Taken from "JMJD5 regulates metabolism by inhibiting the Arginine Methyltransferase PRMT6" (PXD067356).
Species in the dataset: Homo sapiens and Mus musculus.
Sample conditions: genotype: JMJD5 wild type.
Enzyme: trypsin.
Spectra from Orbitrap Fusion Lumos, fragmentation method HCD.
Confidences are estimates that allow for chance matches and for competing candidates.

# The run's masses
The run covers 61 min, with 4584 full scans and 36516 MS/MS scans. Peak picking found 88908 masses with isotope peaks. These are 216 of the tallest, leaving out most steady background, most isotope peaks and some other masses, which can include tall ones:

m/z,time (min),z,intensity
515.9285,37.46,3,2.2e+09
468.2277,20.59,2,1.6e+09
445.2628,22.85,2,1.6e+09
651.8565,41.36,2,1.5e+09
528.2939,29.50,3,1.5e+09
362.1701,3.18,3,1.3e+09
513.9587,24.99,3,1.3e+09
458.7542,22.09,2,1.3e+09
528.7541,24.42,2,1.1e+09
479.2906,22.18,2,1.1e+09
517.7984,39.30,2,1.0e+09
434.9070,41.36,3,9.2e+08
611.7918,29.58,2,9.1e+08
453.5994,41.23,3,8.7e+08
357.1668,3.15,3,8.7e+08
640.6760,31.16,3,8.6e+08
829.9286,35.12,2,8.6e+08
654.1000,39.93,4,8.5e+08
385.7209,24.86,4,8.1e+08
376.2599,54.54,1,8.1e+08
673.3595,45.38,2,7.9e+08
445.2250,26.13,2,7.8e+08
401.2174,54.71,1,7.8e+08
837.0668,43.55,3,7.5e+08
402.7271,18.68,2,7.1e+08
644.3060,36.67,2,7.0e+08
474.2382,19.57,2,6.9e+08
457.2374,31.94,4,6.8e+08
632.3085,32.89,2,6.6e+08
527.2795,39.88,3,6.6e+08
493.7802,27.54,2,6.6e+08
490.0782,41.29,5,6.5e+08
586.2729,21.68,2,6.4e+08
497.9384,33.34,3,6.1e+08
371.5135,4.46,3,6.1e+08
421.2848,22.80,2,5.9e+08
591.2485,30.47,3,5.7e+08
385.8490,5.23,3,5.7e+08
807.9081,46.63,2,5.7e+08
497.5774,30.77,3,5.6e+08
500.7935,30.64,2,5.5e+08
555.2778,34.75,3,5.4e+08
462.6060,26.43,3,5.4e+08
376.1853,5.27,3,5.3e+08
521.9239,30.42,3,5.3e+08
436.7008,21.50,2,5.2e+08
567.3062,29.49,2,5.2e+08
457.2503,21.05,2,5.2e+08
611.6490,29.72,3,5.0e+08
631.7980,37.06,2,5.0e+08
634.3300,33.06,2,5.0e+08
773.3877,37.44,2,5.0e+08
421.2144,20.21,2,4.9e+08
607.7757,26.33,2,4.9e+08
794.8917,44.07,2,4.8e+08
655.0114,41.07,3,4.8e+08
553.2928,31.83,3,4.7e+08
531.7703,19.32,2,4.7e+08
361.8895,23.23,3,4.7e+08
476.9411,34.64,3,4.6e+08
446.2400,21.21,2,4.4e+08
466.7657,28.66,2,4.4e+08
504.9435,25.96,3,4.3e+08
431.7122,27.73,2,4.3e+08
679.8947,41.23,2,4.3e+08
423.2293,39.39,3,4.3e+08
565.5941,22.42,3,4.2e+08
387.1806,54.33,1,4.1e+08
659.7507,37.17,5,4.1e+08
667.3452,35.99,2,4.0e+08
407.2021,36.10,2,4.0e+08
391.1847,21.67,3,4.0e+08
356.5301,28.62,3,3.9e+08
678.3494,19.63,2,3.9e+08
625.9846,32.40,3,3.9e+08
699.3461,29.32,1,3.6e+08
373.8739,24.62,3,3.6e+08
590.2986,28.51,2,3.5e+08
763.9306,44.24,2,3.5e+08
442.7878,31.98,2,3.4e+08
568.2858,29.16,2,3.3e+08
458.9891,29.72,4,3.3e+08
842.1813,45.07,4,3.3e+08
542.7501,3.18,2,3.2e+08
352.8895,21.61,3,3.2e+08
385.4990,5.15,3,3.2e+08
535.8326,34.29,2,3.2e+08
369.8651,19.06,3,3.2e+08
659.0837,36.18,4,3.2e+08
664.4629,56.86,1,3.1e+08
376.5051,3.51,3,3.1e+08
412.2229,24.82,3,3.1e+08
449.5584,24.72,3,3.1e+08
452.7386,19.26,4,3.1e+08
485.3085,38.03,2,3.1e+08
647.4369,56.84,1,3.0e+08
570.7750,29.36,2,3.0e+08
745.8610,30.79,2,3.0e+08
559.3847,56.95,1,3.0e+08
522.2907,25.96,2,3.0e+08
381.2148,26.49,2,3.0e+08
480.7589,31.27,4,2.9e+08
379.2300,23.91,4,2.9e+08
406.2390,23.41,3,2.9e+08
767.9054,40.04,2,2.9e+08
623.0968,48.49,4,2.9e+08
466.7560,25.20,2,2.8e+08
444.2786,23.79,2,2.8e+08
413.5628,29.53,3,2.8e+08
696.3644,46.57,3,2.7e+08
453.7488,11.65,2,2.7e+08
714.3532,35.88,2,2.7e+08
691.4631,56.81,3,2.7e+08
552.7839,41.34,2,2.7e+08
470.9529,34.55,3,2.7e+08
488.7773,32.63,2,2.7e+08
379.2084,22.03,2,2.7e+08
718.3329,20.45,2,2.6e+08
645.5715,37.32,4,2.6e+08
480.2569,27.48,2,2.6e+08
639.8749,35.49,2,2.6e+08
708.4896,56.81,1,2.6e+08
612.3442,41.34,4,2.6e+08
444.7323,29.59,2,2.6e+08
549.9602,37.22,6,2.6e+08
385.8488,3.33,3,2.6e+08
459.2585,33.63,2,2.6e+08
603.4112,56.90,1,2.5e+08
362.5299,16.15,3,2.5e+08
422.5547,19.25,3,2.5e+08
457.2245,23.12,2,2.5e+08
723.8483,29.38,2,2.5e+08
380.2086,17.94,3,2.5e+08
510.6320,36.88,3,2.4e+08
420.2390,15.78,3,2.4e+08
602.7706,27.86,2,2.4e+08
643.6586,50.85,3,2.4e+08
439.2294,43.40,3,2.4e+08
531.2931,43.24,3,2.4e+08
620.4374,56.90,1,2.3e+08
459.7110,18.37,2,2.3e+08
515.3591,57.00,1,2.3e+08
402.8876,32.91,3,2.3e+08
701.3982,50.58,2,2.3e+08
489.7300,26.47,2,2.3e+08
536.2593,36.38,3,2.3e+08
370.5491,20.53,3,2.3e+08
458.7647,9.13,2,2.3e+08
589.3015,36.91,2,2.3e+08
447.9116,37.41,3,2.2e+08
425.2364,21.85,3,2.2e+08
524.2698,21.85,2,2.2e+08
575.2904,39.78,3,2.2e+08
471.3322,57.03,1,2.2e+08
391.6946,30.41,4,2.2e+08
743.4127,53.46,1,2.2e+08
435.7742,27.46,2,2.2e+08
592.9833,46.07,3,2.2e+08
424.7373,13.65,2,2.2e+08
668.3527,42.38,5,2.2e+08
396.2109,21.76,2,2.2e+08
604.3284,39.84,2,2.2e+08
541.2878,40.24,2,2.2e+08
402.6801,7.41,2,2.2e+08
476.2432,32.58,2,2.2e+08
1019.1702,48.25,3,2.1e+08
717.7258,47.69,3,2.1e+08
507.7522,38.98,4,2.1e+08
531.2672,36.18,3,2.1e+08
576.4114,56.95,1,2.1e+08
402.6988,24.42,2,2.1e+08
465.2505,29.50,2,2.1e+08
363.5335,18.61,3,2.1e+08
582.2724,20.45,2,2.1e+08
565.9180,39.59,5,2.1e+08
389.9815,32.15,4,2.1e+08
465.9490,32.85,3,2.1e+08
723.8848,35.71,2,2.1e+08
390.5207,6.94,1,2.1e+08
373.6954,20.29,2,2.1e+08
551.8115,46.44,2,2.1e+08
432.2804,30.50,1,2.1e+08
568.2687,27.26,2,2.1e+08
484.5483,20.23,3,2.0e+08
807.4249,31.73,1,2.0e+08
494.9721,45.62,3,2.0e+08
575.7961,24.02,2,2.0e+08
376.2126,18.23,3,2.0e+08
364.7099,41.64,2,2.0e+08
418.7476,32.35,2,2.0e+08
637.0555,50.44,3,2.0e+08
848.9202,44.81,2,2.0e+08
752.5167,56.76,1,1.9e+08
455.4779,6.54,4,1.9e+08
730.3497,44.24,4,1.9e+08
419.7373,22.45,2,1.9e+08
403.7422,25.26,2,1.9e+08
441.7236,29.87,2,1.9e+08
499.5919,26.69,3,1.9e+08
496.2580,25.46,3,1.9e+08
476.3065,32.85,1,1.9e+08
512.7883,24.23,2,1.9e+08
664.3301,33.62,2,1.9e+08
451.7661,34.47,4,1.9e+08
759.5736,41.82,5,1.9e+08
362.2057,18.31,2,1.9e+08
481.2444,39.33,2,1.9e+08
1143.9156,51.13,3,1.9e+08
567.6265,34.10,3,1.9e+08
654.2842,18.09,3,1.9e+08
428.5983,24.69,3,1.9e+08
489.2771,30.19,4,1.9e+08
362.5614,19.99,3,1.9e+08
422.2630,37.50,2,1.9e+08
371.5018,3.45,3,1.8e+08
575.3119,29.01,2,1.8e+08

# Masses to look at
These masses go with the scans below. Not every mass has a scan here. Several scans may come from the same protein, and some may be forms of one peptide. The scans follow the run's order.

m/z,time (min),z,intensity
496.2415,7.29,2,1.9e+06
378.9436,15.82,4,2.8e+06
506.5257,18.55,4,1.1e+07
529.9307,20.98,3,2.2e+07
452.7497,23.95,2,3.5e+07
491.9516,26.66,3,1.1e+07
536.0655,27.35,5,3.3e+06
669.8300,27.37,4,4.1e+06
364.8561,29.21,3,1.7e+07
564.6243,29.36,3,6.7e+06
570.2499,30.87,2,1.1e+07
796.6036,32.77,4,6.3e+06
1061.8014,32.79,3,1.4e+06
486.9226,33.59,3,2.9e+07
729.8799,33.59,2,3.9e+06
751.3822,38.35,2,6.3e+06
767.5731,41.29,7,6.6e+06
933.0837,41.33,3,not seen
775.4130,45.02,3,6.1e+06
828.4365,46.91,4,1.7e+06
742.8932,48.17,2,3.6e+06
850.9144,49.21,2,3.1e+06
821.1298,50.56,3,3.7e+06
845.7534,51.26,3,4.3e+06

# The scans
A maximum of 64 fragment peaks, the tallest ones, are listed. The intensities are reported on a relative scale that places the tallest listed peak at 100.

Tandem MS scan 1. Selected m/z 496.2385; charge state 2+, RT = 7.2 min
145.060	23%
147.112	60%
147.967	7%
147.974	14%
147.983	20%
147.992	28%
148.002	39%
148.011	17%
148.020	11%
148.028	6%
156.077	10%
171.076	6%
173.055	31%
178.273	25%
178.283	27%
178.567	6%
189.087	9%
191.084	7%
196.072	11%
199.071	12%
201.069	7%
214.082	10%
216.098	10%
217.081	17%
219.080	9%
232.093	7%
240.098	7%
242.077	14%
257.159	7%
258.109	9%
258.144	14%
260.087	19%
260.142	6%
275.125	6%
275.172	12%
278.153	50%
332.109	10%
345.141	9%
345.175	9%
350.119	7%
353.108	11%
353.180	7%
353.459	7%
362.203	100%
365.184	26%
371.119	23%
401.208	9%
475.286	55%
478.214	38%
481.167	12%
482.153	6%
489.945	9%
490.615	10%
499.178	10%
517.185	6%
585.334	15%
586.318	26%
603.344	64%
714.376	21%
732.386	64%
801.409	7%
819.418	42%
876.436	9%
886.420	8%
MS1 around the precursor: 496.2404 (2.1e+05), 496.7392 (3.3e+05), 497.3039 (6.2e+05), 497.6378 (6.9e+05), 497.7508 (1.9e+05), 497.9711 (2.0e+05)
Top hit: DGSEQISQK 99%
Ion assignments:
145.060	a2+
147.112	y1+
173.055	b2+
189.087	internal-SE-CO
199.071	internal-SE-H2O
216.098	internal-SQ
217.081	internal-SE
232.093	a3+
240.098	internal-EQ-H2O
242.077	b3-H2O+
257.159	y2-H2O+
258.109	internal-EQ
258.144	y2-NH3+
260.087	b3+
275.172	y2+
345.141	internal-SEQ
345.175	y3-NH3+
362.203	y3+
371.119	b4-H2O+
401.208	y7-H2O++
475.286	y4+
499.178	b5-H2O+
517.185	b5+
585.334	y5-H2O+
586.318	y5-NH3+
603.344	y5+
714.376	y6-H2O+
732.386	y6+
801.409	y7-H2O+
819.418	y7+
876.436	y8+

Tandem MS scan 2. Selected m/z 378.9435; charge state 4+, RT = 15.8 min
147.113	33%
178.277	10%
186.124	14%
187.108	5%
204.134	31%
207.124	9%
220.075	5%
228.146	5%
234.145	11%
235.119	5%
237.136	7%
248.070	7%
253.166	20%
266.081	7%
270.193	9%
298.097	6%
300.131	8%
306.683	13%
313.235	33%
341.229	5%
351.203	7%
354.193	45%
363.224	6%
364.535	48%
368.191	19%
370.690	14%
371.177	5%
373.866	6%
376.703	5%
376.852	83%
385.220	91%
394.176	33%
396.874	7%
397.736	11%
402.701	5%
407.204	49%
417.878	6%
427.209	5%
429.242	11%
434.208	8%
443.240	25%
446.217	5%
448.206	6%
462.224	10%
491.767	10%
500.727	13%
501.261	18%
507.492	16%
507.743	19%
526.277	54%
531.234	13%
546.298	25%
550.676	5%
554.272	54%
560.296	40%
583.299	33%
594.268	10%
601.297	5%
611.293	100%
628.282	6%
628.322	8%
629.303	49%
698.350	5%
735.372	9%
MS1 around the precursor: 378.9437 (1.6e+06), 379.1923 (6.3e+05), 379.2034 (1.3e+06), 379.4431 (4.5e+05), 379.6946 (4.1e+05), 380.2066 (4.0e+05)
Top hit: LRDARLC[+57.0215]PHC[+57.0215]SK 99%
Ion assignments:
147.113	y1+
234.145	y2+
253.166	b2-NH3+
270.193	b2+
306.683	b5++
341.229	internal-ARL
363.224	b6++
368.191	b3-NH3+
371.177	internal-LC[+57.0215]P
373.866	b9+++
376.852	y9+++
385.220	b3+
394.176	y3+
427.209	b10+++
443.240	b7++
491.767	b8++
501.261	internal-ARLC[+57.0215]
531.234	y4+
560.296	b9++
628.282	y5+

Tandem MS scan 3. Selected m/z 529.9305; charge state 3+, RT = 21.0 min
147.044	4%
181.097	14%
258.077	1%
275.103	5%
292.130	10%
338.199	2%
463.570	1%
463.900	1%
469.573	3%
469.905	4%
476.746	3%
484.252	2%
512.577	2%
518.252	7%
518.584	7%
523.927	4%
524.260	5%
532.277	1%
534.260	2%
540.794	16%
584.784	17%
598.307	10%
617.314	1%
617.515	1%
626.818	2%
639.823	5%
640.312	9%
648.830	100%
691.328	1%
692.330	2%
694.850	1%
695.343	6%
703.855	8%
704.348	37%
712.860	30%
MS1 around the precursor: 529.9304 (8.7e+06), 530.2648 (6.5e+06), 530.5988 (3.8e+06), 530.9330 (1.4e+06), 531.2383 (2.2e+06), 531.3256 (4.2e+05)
Top hit: YQTDLYERERSK 99%
Ion assignments:
275.103	b2-NH3+
292.130	b2+
338.199	y5++
484.252	y7++
523.927	parent-H2O+++
524.260	parent-NH3+++
532.277	y8-NH3++
540.794	y8++
598.307	y9++
639.823	y10-H2O++
640.312	y10-NH3++
648.830	y10++
703.855	y11-H2O++
704.348	y11-NH3++
712.860	y11++

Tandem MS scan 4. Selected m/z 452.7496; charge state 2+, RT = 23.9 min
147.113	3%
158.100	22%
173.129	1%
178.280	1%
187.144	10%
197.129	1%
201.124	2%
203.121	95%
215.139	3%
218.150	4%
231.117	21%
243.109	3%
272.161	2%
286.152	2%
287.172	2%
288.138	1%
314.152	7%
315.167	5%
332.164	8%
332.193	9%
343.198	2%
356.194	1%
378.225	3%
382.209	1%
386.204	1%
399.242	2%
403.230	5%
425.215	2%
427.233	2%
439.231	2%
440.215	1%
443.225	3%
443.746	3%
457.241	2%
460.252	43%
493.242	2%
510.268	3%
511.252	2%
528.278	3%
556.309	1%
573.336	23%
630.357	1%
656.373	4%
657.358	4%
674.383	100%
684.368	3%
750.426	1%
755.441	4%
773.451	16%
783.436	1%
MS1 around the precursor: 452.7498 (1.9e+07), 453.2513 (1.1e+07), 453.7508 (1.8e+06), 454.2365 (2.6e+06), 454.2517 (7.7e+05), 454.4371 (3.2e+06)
Top hit: MVTLGANAK 99%
Ion assignments:
147.113	y1+
187.144	internal-TL-CO
197.129	internal-TL-H2O
201.124	y2-NH3+
203.121	a2+
215.139	internal-TL
218.150	y2+
231.117	b2+
243.109	internal-GAN
272.161	internal-TLG
287.172	y6++
314.152	b3-H2O+
315.167	y3-NH3+
332.164	b3+
332.193	y3+
343.198	internal-TLGA
356.194	internal-LGAN
378.225	y8-H2O++
386.204	y4-NH3+
403.230	y4+
427.233	b4-H2O+
443.225	y5-NH3+
443.746	parent-H2O++
460.252	y5+
556.309	y6-NH3+
573.336	y6+
656.373	y7-H2O+
657.358	y7-NH3+
674.383	y7+
755.441	y8-H2O+
773.451	y8+

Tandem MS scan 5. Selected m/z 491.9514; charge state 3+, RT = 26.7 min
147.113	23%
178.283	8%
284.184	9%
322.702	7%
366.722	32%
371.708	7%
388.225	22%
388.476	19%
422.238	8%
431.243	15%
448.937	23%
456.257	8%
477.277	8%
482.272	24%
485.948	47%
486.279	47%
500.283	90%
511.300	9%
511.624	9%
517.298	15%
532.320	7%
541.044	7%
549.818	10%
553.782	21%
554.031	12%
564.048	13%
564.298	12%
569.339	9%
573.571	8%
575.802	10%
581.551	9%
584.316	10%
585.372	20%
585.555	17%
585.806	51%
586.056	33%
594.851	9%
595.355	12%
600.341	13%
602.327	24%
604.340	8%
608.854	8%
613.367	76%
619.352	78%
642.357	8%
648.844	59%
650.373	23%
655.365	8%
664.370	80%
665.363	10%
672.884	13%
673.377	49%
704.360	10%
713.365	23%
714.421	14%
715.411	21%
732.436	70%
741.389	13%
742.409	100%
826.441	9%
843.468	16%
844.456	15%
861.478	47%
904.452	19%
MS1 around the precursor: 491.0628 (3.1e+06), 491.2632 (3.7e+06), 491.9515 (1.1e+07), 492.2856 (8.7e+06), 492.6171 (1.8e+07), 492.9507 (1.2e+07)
Top hit: ERLTIELSRTQK 99%
Ion assignments:
147.113	y1+
366.722	y6++
371.708	b6++
422.238	y7-H2O++
431.243	y7++
448.937	y11+++
482.272	b4-H2O+
485.948	parent-H2O+++
486.279	parent-NH3+++
500.283	b4+
532.320	y4+
549.818	b9++
585.372	a5+
594.851	y10++
595.355	b5-H2O+
600.341	b10++
602.327	y5-NH3+
613.367	b5+
619.352	y5+
655.365	b11-H2O++
664.370	b11++
714.421	y6-H2O+
715.411	y6-NH3+
732.436	y6+
742.409	b6+
843.468	y7-H2O+
844.456	y7-NH3+
861.478	y7+

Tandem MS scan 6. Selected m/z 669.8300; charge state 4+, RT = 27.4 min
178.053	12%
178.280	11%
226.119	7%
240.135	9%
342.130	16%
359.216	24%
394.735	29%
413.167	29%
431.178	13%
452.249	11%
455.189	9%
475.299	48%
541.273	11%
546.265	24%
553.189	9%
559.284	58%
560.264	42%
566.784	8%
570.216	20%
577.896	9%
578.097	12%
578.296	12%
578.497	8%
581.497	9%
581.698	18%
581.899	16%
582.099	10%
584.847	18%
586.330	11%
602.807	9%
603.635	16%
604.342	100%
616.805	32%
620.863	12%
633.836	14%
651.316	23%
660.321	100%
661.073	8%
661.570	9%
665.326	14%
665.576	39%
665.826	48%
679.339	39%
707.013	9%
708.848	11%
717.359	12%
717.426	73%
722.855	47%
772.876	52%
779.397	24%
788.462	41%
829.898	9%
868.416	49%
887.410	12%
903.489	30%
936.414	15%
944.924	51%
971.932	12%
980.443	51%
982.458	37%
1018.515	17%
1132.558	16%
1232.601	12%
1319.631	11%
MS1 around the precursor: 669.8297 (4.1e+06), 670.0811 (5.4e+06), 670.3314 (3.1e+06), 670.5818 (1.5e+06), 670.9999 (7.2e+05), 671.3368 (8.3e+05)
Top hit: SRDLSPPDNHLSPQNDDALETRAK 99%
Ion assignments:
226.119	internal-PQ
359.216	y6++
394.735	y7++
452.249	y8++
455.189	internal-PQND
475.299	y4+
541.273	b5-H2O+
559.284	b5+
560.264	b10++
566.784	y10++
570.216	internal-PQNDD
586.330	y5-H2O+
603.635	y16+++
604.342	y5+
616.805	b11++
651.316	b12-H2O++
660.321	b12++
665.326	parent-H2O++++
665.576	parent-NH3++++
665.826	parent-NH3++++ isotope
679.339	y12++
708.848	b13++
717.426	y6+
722.855	y13++
772.876	b14++
779.397	y14++
788.462	y7+
829.898	b15++
868.416	b8+
887.410	b16++
903.489	y8+
936.414	b17-NH3++
944.924	b17++
971.932	b18-NH3++
980.443	b18++
982.458	b9+
1018.515	y9+
1132.558	y10+
1232.601	b11+
1319.631	b12+

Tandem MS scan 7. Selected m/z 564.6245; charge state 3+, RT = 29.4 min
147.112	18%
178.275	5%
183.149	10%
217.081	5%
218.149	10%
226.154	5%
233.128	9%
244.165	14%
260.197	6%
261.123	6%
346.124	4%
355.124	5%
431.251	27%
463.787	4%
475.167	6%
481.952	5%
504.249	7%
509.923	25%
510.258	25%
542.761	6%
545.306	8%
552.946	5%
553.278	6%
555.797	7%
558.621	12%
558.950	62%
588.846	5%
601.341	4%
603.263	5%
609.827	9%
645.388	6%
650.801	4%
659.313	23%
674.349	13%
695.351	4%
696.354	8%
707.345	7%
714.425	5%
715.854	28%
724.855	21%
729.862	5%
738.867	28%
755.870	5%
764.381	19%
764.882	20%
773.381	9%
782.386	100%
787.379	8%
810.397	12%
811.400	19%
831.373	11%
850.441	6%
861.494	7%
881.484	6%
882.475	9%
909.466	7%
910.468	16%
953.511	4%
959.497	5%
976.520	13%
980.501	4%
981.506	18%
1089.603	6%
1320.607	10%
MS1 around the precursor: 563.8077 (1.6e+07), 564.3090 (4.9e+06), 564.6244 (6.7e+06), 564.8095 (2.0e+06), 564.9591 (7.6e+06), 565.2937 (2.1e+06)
Top hit: KSEEEIDFLRSNPK 99%
Ion assignments:
147.112	y1+
217.081	internal-SE
226.154	y2-H2O+
244.165	y2+
346.124	internal-SEE
431.251	y7++
475.167	internal-SEEE
545.306	y9++
558.621	parent-H2O+++
558.950	parent-NH3+++
601.341	y5+
603.263	b5+
609.827	y10++
659.313	b11-NH3++
674.349	y11++
714.425	y6+
715.854	b12-H2O++
724.855	b12++
729.862	y12-H2O++
738.867	y12++
764.381	b13-H2O++
764.882	b13-H2O++ isotope
773.381	b13++
782.386	y13++
831.373	b7+
861.494	y7+
959.497	y8-NH3+
976.520	y8+
1089.603	y9+

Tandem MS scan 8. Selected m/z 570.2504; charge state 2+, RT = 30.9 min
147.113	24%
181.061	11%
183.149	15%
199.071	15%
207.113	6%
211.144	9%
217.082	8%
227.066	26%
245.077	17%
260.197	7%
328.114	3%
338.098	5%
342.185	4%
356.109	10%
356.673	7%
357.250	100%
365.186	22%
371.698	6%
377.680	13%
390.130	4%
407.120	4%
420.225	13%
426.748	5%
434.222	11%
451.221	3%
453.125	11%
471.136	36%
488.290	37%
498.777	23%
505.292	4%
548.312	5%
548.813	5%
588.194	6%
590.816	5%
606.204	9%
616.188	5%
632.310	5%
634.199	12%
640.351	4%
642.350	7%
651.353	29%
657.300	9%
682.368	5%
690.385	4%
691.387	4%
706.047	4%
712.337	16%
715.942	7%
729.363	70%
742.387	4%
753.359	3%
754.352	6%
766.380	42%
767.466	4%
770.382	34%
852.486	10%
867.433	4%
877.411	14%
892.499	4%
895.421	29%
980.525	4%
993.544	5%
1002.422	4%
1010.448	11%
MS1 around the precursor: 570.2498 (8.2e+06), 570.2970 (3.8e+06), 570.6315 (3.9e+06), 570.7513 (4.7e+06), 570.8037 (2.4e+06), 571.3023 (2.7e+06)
Top hit: EDEDYMPIK 99%
Ion assignments:
147.113	y1+
183.149	internal-PI-CO
211.144	internal-PI
217.082	a2+
227.066	b2-H2O+
245.077	b2+
260.197	y2+
342.185	internal-MPI
356.109	b3-H2O+
357.250	y3+
471.136	b4-H2O+
488.290	y4+
634.199	b5-H2O+
651.353	y5+
766.380	y6+
877.411	y7-H2O+
895.421	y7+
1010.448	y8+
Probable co-eluting peptide: YLHENLPIPQRNTN (3+), giving y5+ 632.310, b5+ 657.300, y6+ 729.363, b6+ 770.382, b7+ 867.433, b8+ 980.525

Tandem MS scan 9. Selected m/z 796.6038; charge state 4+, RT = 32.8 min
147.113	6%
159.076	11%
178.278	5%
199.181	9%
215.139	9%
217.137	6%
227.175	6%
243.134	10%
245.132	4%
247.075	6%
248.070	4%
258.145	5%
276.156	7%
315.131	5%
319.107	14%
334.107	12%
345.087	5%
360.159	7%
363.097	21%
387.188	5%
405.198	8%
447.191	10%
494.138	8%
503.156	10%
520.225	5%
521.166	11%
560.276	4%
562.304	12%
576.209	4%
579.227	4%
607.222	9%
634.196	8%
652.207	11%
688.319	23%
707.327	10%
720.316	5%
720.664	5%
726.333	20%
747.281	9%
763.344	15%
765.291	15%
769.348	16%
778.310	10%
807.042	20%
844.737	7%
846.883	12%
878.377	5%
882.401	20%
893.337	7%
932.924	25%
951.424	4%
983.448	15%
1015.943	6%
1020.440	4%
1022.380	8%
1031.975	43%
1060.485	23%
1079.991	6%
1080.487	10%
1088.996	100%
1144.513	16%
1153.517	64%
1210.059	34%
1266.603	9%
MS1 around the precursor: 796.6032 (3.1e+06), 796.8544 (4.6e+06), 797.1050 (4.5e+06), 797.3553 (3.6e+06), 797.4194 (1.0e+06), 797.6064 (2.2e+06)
Top hit: SAC[+57.0215]SDMLLEGGPTTASVREAKEDEEDEEK 99%
Ion assignments:
147.113	y1+
159.076	b2+
199.181	internal-LL-CO
215.139	internal-LE-CO
217.137	internal-ML-CO
227.175	internal-LL
243.134	internal-LE
245.132	internal-ML
247.075	internal-DM
248.070	internal-C[+57.0215]S
258.145	y2-H2O+
276.156	y2+
319.107	b3+
334.107	internal-SDM
345.087	internal-C[+57.0215]SD-H2O
360.159	internal-DML
363.097	internal-C[+57.0215]SD
387.188	y3-H2O+
405.198	y3+
447.191	internal-SDML
494.138	internal-C[+57.0215]SDM
503.156	b5-H2O+
520.225	y4+
521.166	b5+
634.196	b6-H2O+
652.207	b6+
688.319	y18+++
707.327	y19+++
726.333	y20+++
747.281	b7-H2O+
765.291	b7+
769.348	y21+++
778.310	y6+
807.042	y22+++
844.737	y23+++
846.883	y14++
878.377	b8+
882.401	y15++
893.337	y7+
932.924	y16++
983.448	y17++
1022.380	y8+
1031.975	y18++
1060.485	y19++
1079.991	y20-H2O++
1080.487	y20-NH3++
1088.996	y20++
1144.513	y21-H2O++
1153.517	y21++
1210.059	y22++
1266.603	y23++

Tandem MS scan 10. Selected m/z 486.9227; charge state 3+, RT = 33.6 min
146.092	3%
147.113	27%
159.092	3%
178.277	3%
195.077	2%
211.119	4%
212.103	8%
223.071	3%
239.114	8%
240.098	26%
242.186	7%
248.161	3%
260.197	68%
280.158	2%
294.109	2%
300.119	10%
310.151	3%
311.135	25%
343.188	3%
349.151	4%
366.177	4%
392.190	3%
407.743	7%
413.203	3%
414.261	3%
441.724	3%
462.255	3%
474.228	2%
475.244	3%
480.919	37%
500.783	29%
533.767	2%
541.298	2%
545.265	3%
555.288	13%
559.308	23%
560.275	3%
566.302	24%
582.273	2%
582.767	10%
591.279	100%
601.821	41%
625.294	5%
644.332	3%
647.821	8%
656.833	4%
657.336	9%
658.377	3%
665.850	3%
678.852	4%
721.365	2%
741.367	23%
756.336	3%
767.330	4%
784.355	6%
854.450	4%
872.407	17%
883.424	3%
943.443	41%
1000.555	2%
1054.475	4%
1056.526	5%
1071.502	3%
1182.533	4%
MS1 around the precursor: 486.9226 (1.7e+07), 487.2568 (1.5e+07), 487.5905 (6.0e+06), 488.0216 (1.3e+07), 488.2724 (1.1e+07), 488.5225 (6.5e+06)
Top hit: QQAMWRVPSDLK 99%
Ion assignments:
147.113	y1+
159.092	imm. W
239.114	b2-H2O+
240.098	b2-NH3+
242.186	y2-H2O+
260.197	y2+
280.158	y5++
300.119	internal-PSD
310.151	b3-H2O+
311.135	b3-NH3+
343.188	internal-WR
392.190	b6-H2O++
407.743	y7++
413.203	internal-PSDL
441.724	b7-H2O++
462.255	y4+
474.228	internal-MWR
480.919	parent-H2O+++
500.783	y8++
533.767	b9-H2O++
541.298	y5-H2O+
545.265	internal-AMWR
559.308	y5+
566.302	y9++
591.279	b10-H2O++
601.821	y10++
647.821	b11-H2O++
656.833	b11++
657.336	y11-NH3++
658.377	y6+
665.850	y11++
784.355	b6-NH3+
883.424	b7-NH3+
1000.555	y8+
1182.533	b10-NH3+

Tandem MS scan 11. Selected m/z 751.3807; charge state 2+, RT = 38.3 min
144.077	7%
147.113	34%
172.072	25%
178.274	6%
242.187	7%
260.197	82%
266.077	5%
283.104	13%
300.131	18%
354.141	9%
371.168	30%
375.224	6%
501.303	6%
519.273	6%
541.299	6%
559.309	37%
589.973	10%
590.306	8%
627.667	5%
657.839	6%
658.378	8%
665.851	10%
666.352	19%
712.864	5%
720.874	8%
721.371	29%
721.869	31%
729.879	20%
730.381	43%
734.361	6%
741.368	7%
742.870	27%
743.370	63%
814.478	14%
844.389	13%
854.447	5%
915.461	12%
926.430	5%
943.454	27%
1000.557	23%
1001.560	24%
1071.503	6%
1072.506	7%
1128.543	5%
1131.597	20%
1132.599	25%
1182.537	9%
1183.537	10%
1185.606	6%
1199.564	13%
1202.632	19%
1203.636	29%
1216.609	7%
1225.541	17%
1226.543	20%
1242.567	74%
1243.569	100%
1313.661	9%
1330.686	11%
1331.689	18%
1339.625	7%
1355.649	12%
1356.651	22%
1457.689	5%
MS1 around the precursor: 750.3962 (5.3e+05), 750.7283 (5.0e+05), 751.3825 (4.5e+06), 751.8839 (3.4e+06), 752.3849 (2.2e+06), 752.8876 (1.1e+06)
Against scan 10, this peptide measures about 43.00 Da heavier. Shared peaks include scan 10's y1+, y2+, y5+, y6+, y8+ and y11++.
Top hit: [+43.0058]-QQAMWRVPSDLK 90%
Ion assignments:
144.077	a1+
147.113	y1+
172.072	b1+
242.187	y2-H2O+
260.197	y2+
283.104	b2-NH3+
300.131	b2+
354.141	b3-NH3+
371.168	b3+
375.224	y3+
541.299	y5-H2O+
559.309	y5+
658.378	y6+
665.851	y11++
742.870	parent-NH3++
814.478	y7+
844.389	b6+
915.461	a7+
926.430	b7-NH3+
943.454	b7+
1000.557	y8+
1001.560	y8+ isotope
1131.597	y9+
1132.599	y9+ isotope
1185.606	y10-NH3+
1202.632	y10+
1203.636	y10+ isotope
1225.541	b10-NH3+
1226.543	b10-NH3+ isotope
1242.567	b10+
1243.569	b10+ isotope
1313.661	y11-NH3+
1330.686	y11+
1355.649	b11+

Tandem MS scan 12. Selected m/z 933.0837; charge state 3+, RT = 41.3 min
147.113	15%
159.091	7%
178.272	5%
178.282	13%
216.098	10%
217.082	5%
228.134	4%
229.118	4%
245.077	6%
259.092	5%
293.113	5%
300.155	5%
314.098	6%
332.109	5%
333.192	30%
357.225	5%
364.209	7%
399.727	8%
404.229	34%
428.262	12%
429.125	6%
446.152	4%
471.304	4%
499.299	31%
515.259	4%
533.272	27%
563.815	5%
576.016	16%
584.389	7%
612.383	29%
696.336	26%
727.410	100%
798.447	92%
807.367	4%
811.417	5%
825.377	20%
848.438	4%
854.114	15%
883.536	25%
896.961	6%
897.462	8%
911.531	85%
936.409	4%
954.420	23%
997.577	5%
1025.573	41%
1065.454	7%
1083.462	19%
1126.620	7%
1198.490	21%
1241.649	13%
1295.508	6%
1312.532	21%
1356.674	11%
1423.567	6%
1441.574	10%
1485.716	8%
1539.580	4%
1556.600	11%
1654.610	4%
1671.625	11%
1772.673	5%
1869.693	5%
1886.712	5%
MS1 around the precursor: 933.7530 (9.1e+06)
Top hit: RSLAALDALNTDDENDEEEYEAWK 99%
Ion assignments:
147.113	y1+
159.091	imm. W
216.098	internal-NT
217.082	internal-TD
228.134	internal-LN
229.118	internal-LD
245.077	internal-DE
259.092	internal-EE
293.113	internal-EY
300.155	internal-ALD
314.098	internal-TDD-H2O
332.109	internal-TDD
333.192	y2+
357.225	b3+
364.209	b7++
399.727	b8++
404.229	y3+
428.262	b4+
446.152	internal-NTDD
471.304	a5+
499.299	b5+
515.259	y4-H2O+
533.272	y4+
563.815	b11++
584.389	a6+
612.383	b6+
696.336	y5+
727.410	b7+
798.447	b8+
807.367	y6-H2O+
825.377	y6+
883.536	a9+
911.531	b9+
936.409	y7-H2O+
954.420	y7+
997.577	a10+
1025.573	b10+
1065.454	y8-H2O+
1083.462	y8+
1126.620	b11+
1198.490	y9+
1241.649	b12+
1295.508	y10-NH3+
1312.532	y10+
1356.674	b13+
1423.567	y11-H2O+
1441.574	y11+
1485.716	b14+
1539.580	y12-NH3+
1556.600	y12+
1654.610	y13-NH3+
1671.625	y13+
1772.673	y14+
1869.693	y15-NH3+
1886.712	y15+

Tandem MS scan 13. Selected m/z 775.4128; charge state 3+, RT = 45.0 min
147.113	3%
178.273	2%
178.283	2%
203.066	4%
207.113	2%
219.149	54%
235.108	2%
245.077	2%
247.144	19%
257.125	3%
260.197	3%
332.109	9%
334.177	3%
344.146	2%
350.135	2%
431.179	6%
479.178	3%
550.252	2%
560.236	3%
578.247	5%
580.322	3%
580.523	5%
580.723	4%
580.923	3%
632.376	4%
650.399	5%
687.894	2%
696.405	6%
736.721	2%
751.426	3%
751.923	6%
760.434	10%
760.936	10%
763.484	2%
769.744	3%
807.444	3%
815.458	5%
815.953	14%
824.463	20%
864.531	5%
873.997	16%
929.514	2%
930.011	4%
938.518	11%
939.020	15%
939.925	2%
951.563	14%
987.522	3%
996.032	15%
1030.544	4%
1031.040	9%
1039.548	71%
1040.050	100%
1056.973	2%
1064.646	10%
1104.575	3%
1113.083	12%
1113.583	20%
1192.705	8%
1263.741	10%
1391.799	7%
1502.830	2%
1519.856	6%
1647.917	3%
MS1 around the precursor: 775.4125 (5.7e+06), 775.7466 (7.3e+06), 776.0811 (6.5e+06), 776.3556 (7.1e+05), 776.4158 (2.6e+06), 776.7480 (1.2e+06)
Top hit: VFSDEVQQQAQLSTIRSFLK 99%
Ion assignments:
147.113	y1+
203.066	internal-SD
207.113	internal-FS-CO
219.149	a2+
235.108	internal-FS
245.077	internal-DE
247.144	b2+
257.125	internal-QQ
260.197	y2+
332.109	internal-SDE
334.177	b3+
344.146	internal-DEV
350.135	internal-FSD
431.179	internal-SDEV
479.178	internal-FSDE
550.252	a5+
560.236	b5-H2O+
578.247	b5+
632.376	y11++
650.399	y5+
687.894	y12-NH3++
696.405	y12++
751.426	y13-H2O++
751.923	y13-NH3++
760.434	y13++
760.936	y13++ isotope
763.484	y6+
769.744	parent-NH3+++
815.458	y14-H2O++
815.953	y14-NH3++
824.463	y14++
864.531	y7+
873.997	y15++
929.514	y16-H2O++
930.011	y16-NH3++
938.518	y16++
939.020	y16++ isotope
951.563	y8+
987.522	y17-NH3++
996.032	y17++
1030.544	y18-H2O++
1031.040	y18-NH3++
1039.548	y18++
1040.050	y18++ isotope
1064.646	y9+
1104.575	y19-NH3++
1113.083	y19++
1113.583	y19++ isotope
1192.705	y10+
1263.741	y11+
1391.799	y12+
1502.830	y13-NH3+
1519.856	y13+
1647.917	y14+

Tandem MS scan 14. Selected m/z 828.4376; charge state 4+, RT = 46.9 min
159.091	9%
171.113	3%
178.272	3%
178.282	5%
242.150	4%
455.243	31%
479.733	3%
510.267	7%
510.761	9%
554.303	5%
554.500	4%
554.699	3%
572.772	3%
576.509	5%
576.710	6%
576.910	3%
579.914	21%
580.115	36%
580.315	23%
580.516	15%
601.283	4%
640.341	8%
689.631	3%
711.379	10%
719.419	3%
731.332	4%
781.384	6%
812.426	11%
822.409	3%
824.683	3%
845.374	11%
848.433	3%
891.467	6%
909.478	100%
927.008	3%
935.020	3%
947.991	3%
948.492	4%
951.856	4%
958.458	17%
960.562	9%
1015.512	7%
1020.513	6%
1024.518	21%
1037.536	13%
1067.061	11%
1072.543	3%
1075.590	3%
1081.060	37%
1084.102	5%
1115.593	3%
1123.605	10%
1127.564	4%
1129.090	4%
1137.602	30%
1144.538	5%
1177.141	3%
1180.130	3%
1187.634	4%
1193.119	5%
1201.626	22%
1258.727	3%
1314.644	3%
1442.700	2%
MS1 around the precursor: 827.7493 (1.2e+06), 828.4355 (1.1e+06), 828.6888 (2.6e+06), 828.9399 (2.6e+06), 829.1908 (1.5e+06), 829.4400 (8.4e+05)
Top hit: unassigned

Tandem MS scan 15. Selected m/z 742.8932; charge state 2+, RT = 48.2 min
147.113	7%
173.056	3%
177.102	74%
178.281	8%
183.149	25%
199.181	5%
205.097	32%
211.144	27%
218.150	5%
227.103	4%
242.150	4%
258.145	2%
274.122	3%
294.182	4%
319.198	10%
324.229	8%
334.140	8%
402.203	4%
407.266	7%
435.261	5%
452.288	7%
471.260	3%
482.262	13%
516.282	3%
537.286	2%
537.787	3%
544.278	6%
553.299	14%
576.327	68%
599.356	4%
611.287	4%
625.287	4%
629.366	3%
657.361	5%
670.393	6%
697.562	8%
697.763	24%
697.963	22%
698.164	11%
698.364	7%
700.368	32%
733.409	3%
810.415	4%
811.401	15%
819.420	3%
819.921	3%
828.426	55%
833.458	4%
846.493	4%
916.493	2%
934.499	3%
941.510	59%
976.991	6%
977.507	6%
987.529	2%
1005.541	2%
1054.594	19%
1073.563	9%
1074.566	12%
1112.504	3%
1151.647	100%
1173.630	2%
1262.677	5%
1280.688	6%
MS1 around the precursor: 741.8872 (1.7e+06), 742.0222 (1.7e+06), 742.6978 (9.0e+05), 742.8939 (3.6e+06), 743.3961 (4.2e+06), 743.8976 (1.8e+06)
Top hit: GFEPLIQFAYTAK 99%
Ion assignments:
147.113	y1+
177.102	a2+
183.149	internal-PL-CO
205.097	b2+
211.144	internal-PL
218.150	y2+
227.103	internal-EP
242.150	internal-IQ
319.198	y3+
324.229	internal-PLI
334.140	b3+
452.288	internal-PLIQ
471.260	y8++
482.262	y4+
516.282	a5+
544.278	b5+
553.299	y5+
576.327	y10++
599.356	internal-PLIQF
629.366	a6+
657.361	b6+
670.393	internal-PLIQFA
700.368	y6+
810.415	y7-H2O+
811.401	y7-NH3+
828.426	y7+
941.510	y8+
1054.594	y9+
1151.647	y10+
1262.677	y11-H2O+
1280.688	y11+

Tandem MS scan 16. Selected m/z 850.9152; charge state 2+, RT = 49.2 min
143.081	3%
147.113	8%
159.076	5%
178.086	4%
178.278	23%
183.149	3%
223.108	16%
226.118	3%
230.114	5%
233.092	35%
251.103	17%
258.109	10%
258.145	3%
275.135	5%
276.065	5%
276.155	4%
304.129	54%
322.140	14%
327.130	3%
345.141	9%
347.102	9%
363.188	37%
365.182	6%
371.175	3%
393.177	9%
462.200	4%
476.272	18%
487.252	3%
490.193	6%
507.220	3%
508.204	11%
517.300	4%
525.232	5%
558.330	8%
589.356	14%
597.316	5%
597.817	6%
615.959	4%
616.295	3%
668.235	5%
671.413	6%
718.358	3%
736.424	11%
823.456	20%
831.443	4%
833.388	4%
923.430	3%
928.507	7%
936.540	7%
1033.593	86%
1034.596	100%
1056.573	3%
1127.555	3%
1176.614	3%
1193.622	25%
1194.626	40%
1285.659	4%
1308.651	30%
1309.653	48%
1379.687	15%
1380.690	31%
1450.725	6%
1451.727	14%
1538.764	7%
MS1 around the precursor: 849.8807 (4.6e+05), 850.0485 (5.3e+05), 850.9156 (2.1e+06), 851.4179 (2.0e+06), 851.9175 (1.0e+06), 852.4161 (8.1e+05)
Top hit: YSAADC[+57.0215]PLSFLISEK 99%
Ion assignments:
143.081	internal-AA
147.113	y1+
159.076	internal-SA
223.108	a2+
230.114	internal-SAA
233.092	b2-H2O+
251.103	b2+
258.109	internal-AAD
258.145	y2-H2O+
276.065	internal-DC[+57.0215]
276.155	y2+
304.129	b3-H2O+
322.140	b3+
345.141	internal-SAAD
347.102	internal-ADC[+57.0215]
363.188	y3+
365.182	a4+
371.175	internal-C[+57.0215]PL
393.177	b4+
476.272	y4+
490.193	b5-H2O+
508.204	b5+
517.300	y9++
558.330	internal-PLSFL
589.356	y5+
597.316	y10++
597.817	y10++ isotope
668.235	b6+
671.413	internal-PLSFLI
736.424	y6+
823.456	y7+
936.540	y8+
1033.593	y9+
1034.596	y9+ isotope
1193.622	y10+
1308.651	y11+
1379.687	y12+
1450.725	y13+

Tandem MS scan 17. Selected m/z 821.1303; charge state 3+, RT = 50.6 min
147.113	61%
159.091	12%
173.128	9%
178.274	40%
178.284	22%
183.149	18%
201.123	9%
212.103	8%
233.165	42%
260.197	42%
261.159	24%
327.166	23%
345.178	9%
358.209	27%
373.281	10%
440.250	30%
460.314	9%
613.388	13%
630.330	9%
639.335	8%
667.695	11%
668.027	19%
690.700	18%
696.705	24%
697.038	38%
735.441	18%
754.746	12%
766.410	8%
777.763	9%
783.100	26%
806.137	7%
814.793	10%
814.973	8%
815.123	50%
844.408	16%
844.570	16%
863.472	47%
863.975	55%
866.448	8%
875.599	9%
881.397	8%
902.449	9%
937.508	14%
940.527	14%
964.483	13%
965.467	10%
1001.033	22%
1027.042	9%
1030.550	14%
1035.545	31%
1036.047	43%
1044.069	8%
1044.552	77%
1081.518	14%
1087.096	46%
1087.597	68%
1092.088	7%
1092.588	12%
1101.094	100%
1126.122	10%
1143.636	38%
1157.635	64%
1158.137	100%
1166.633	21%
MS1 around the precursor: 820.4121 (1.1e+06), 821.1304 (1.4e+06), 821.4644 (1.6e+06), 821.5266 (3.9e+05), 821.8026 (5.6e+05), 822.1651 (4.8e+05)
Top hit: LPFNAQRIISLSRNDFQSLLK selected as M+1 90%
Ion assignments:
147.113	y1+
173.128	internal-IS-CO
183.149	a2+
201.123	internal-IS
260.197	y2+
358.209	b3+
373.281	y3+
460.314	y4+
735.441	y6+
783.100	y20+++
814.793	parent-H2O+++
815.123	parent-NH3+++
863.472	b15++
863.975	b15++ isotope
940.527	b8+
1001.033	b17++
1035.545	b18-H2O++
1036.047	b18-NH3++
1044.552	b18++
1092.088	b19-H2O++
1092.588	b19-NH3++
1101.094	b19++
1157.635	b20++
1158.137	b20++ isotope

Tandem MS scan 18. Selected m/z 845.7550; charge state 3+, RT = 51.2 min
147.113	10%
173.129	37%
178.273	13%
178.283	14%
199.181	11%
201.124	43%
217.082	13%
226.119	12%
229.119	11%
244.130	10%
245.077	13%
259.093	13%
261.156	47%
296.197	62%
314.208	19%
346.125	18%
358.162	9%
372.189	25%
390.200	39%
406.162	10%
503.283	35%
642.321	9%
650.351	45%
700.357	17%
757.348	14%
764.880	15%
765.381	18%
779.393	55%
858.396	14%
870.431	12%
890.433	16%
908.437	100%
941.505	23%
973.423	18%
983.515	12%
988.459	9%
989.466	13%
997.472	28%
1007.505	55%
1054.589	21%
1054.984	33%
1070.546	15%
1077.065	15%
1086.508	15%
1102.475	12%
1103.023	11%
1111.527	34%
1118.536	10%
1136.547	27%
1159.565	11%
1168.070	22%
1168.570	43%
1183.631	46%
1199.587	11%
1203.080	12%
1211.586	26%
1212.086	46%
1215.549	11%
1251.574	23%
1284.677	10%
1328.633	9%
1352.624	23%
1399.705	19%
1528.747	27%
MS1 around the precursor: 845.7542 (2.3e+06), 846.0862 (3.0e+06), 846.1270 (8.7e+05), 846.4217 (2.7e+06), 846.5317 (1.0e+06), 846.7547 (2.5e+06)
Top hit: LSLLDQRDLETDEVEEFLENK 99%
Ion assignments:
147.113	y1+
173.129	a2+
201.124	b2+
217.082	internal-TD
229.119	internal-LD
244.130	y2-NH3+
245.077	internal-DE
259.093	internal-EE
261.156	y2+
296.197	b3-H2O+
314.208	b3+
346.125	internal-ETD
358.162	internal-DLE
372.189	y3-H2O+
390.200	y3+
406.162	internal-EEF
503.283	y4+
650.351	y5+
700.357	b12++
764.880	b13++
765.381	b13++ isotope
779.393	y6+
890.433	y7-H2O+
908.437	y7+
941.505	b8+
988.459	y16-H2O++
997.472	y16++
1007.505	y8+
1054.589	b9+
1054.984	y17++
1103.023	y18-NH3++
1111.527	y18++
1118.536	y9-H2O+
1136.547	y9+
1159.565	y19-NH3++
1168.070	y19++
1168.570	y19++ isotope
1183.631	b10+
1203.080	y20-NH3++
1211.586	y20++
1212.086	y20++ isotope
1251.574	y10+
1284.677	b11+
1352.624	y11+
1399.705	b12+
1528.747	b13+

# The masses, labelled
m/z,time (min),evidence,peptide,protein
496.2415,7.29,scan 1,DGSEQISQK,BACH1
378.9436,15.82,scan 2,LRDARLC[+57.0215]PHC[+57.0215]SK,TRIM37
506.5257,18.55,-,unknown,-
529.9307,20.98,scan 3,YQTDLYERERSK,PPIL4
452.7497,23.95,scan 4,MVTLGANAK,TRIM37
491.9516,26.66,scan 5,ERLTIELSRTQK,TRIM37
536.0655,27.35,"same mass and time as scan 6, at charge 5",SRDLSPPDNHLSPQNDDALETRAK,TRIM37
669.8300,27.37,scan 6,SRDLSPPDNHLSPQNDDALETRAK,TRIM37
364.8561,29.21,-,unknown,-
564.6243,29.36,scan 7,KSEEEIDFLRSNPK,EIF3L
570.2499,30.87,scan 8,EDEDYMPIK,PPIL4
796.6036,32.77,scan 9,SAC[+57.0215]SDMLLEGGPTTASVREAKEDEEDEEK,TRIM37
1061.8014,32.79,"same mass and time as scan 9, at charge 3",SAC[+57.0215]SDMLLEGGPTTASVREAKEDEEDEEK,TRIM37
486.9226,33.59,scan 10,QQAMWRVPSDLK,TRIM37
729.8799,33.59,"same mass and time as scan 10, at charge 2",QQAMWRVPSDLK,TRIM37
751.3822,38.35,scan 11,[+43.0058]-QQAMWRVPSDLK,TRIM37
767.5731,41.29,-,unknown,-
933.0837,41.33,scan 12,RSLAALDALNTDDENDEEEYEAWK,MFAP1 (or a close relative)
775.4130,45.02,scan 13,VFSDEVQQQAQLSTIRSFLK,EIF3L
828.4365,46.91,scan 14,unknown,-
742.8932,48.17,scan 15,GFEPLIQFAYTAK,BACH1
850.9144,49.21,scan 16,YSAADC[+57.0215]PLSFLISEK,BACH1
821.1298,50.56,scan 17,LPFNAQRIISLSRNDFQSLLK selected as M+1,BACH1
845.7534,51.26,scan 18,LSLLDQRDLETDEVEEFLENK,BACH1

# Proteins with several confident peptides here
- Scans 1, 15, 16, 17 and 18: 5 peptides of Transcription regulator protein BACH1 (BACH1, O14867). These scans cover residues 83-95, 157-177, 423-431, 526-546 and 641-655 of its 736 residues.
- Scans 2, 4, 5, 6, 9, 10 and 11: 6 peptides of E3 ubiquitin-protein ligase TRIM37 (TRIM37, O94972). These scans cover residues 22-33, 438-473, 475-503, 662-673 and 855-863 of its 964 residues.
- Scans 3 and 8: 2 peptides of Peptidyl-prolyl cis-trans isomerase-like 4 (PPIL4, Q8WUA2). These scans cover residues 397-405 and 461-472 of its 492 residues.
- Scans 7 and 13: 2 peptides of Eukaryotic translation initiation factor 3 subunit L (EIF3L, Q9Y262). These scans cover residues 207-220 and 446-465 of its 564 residues.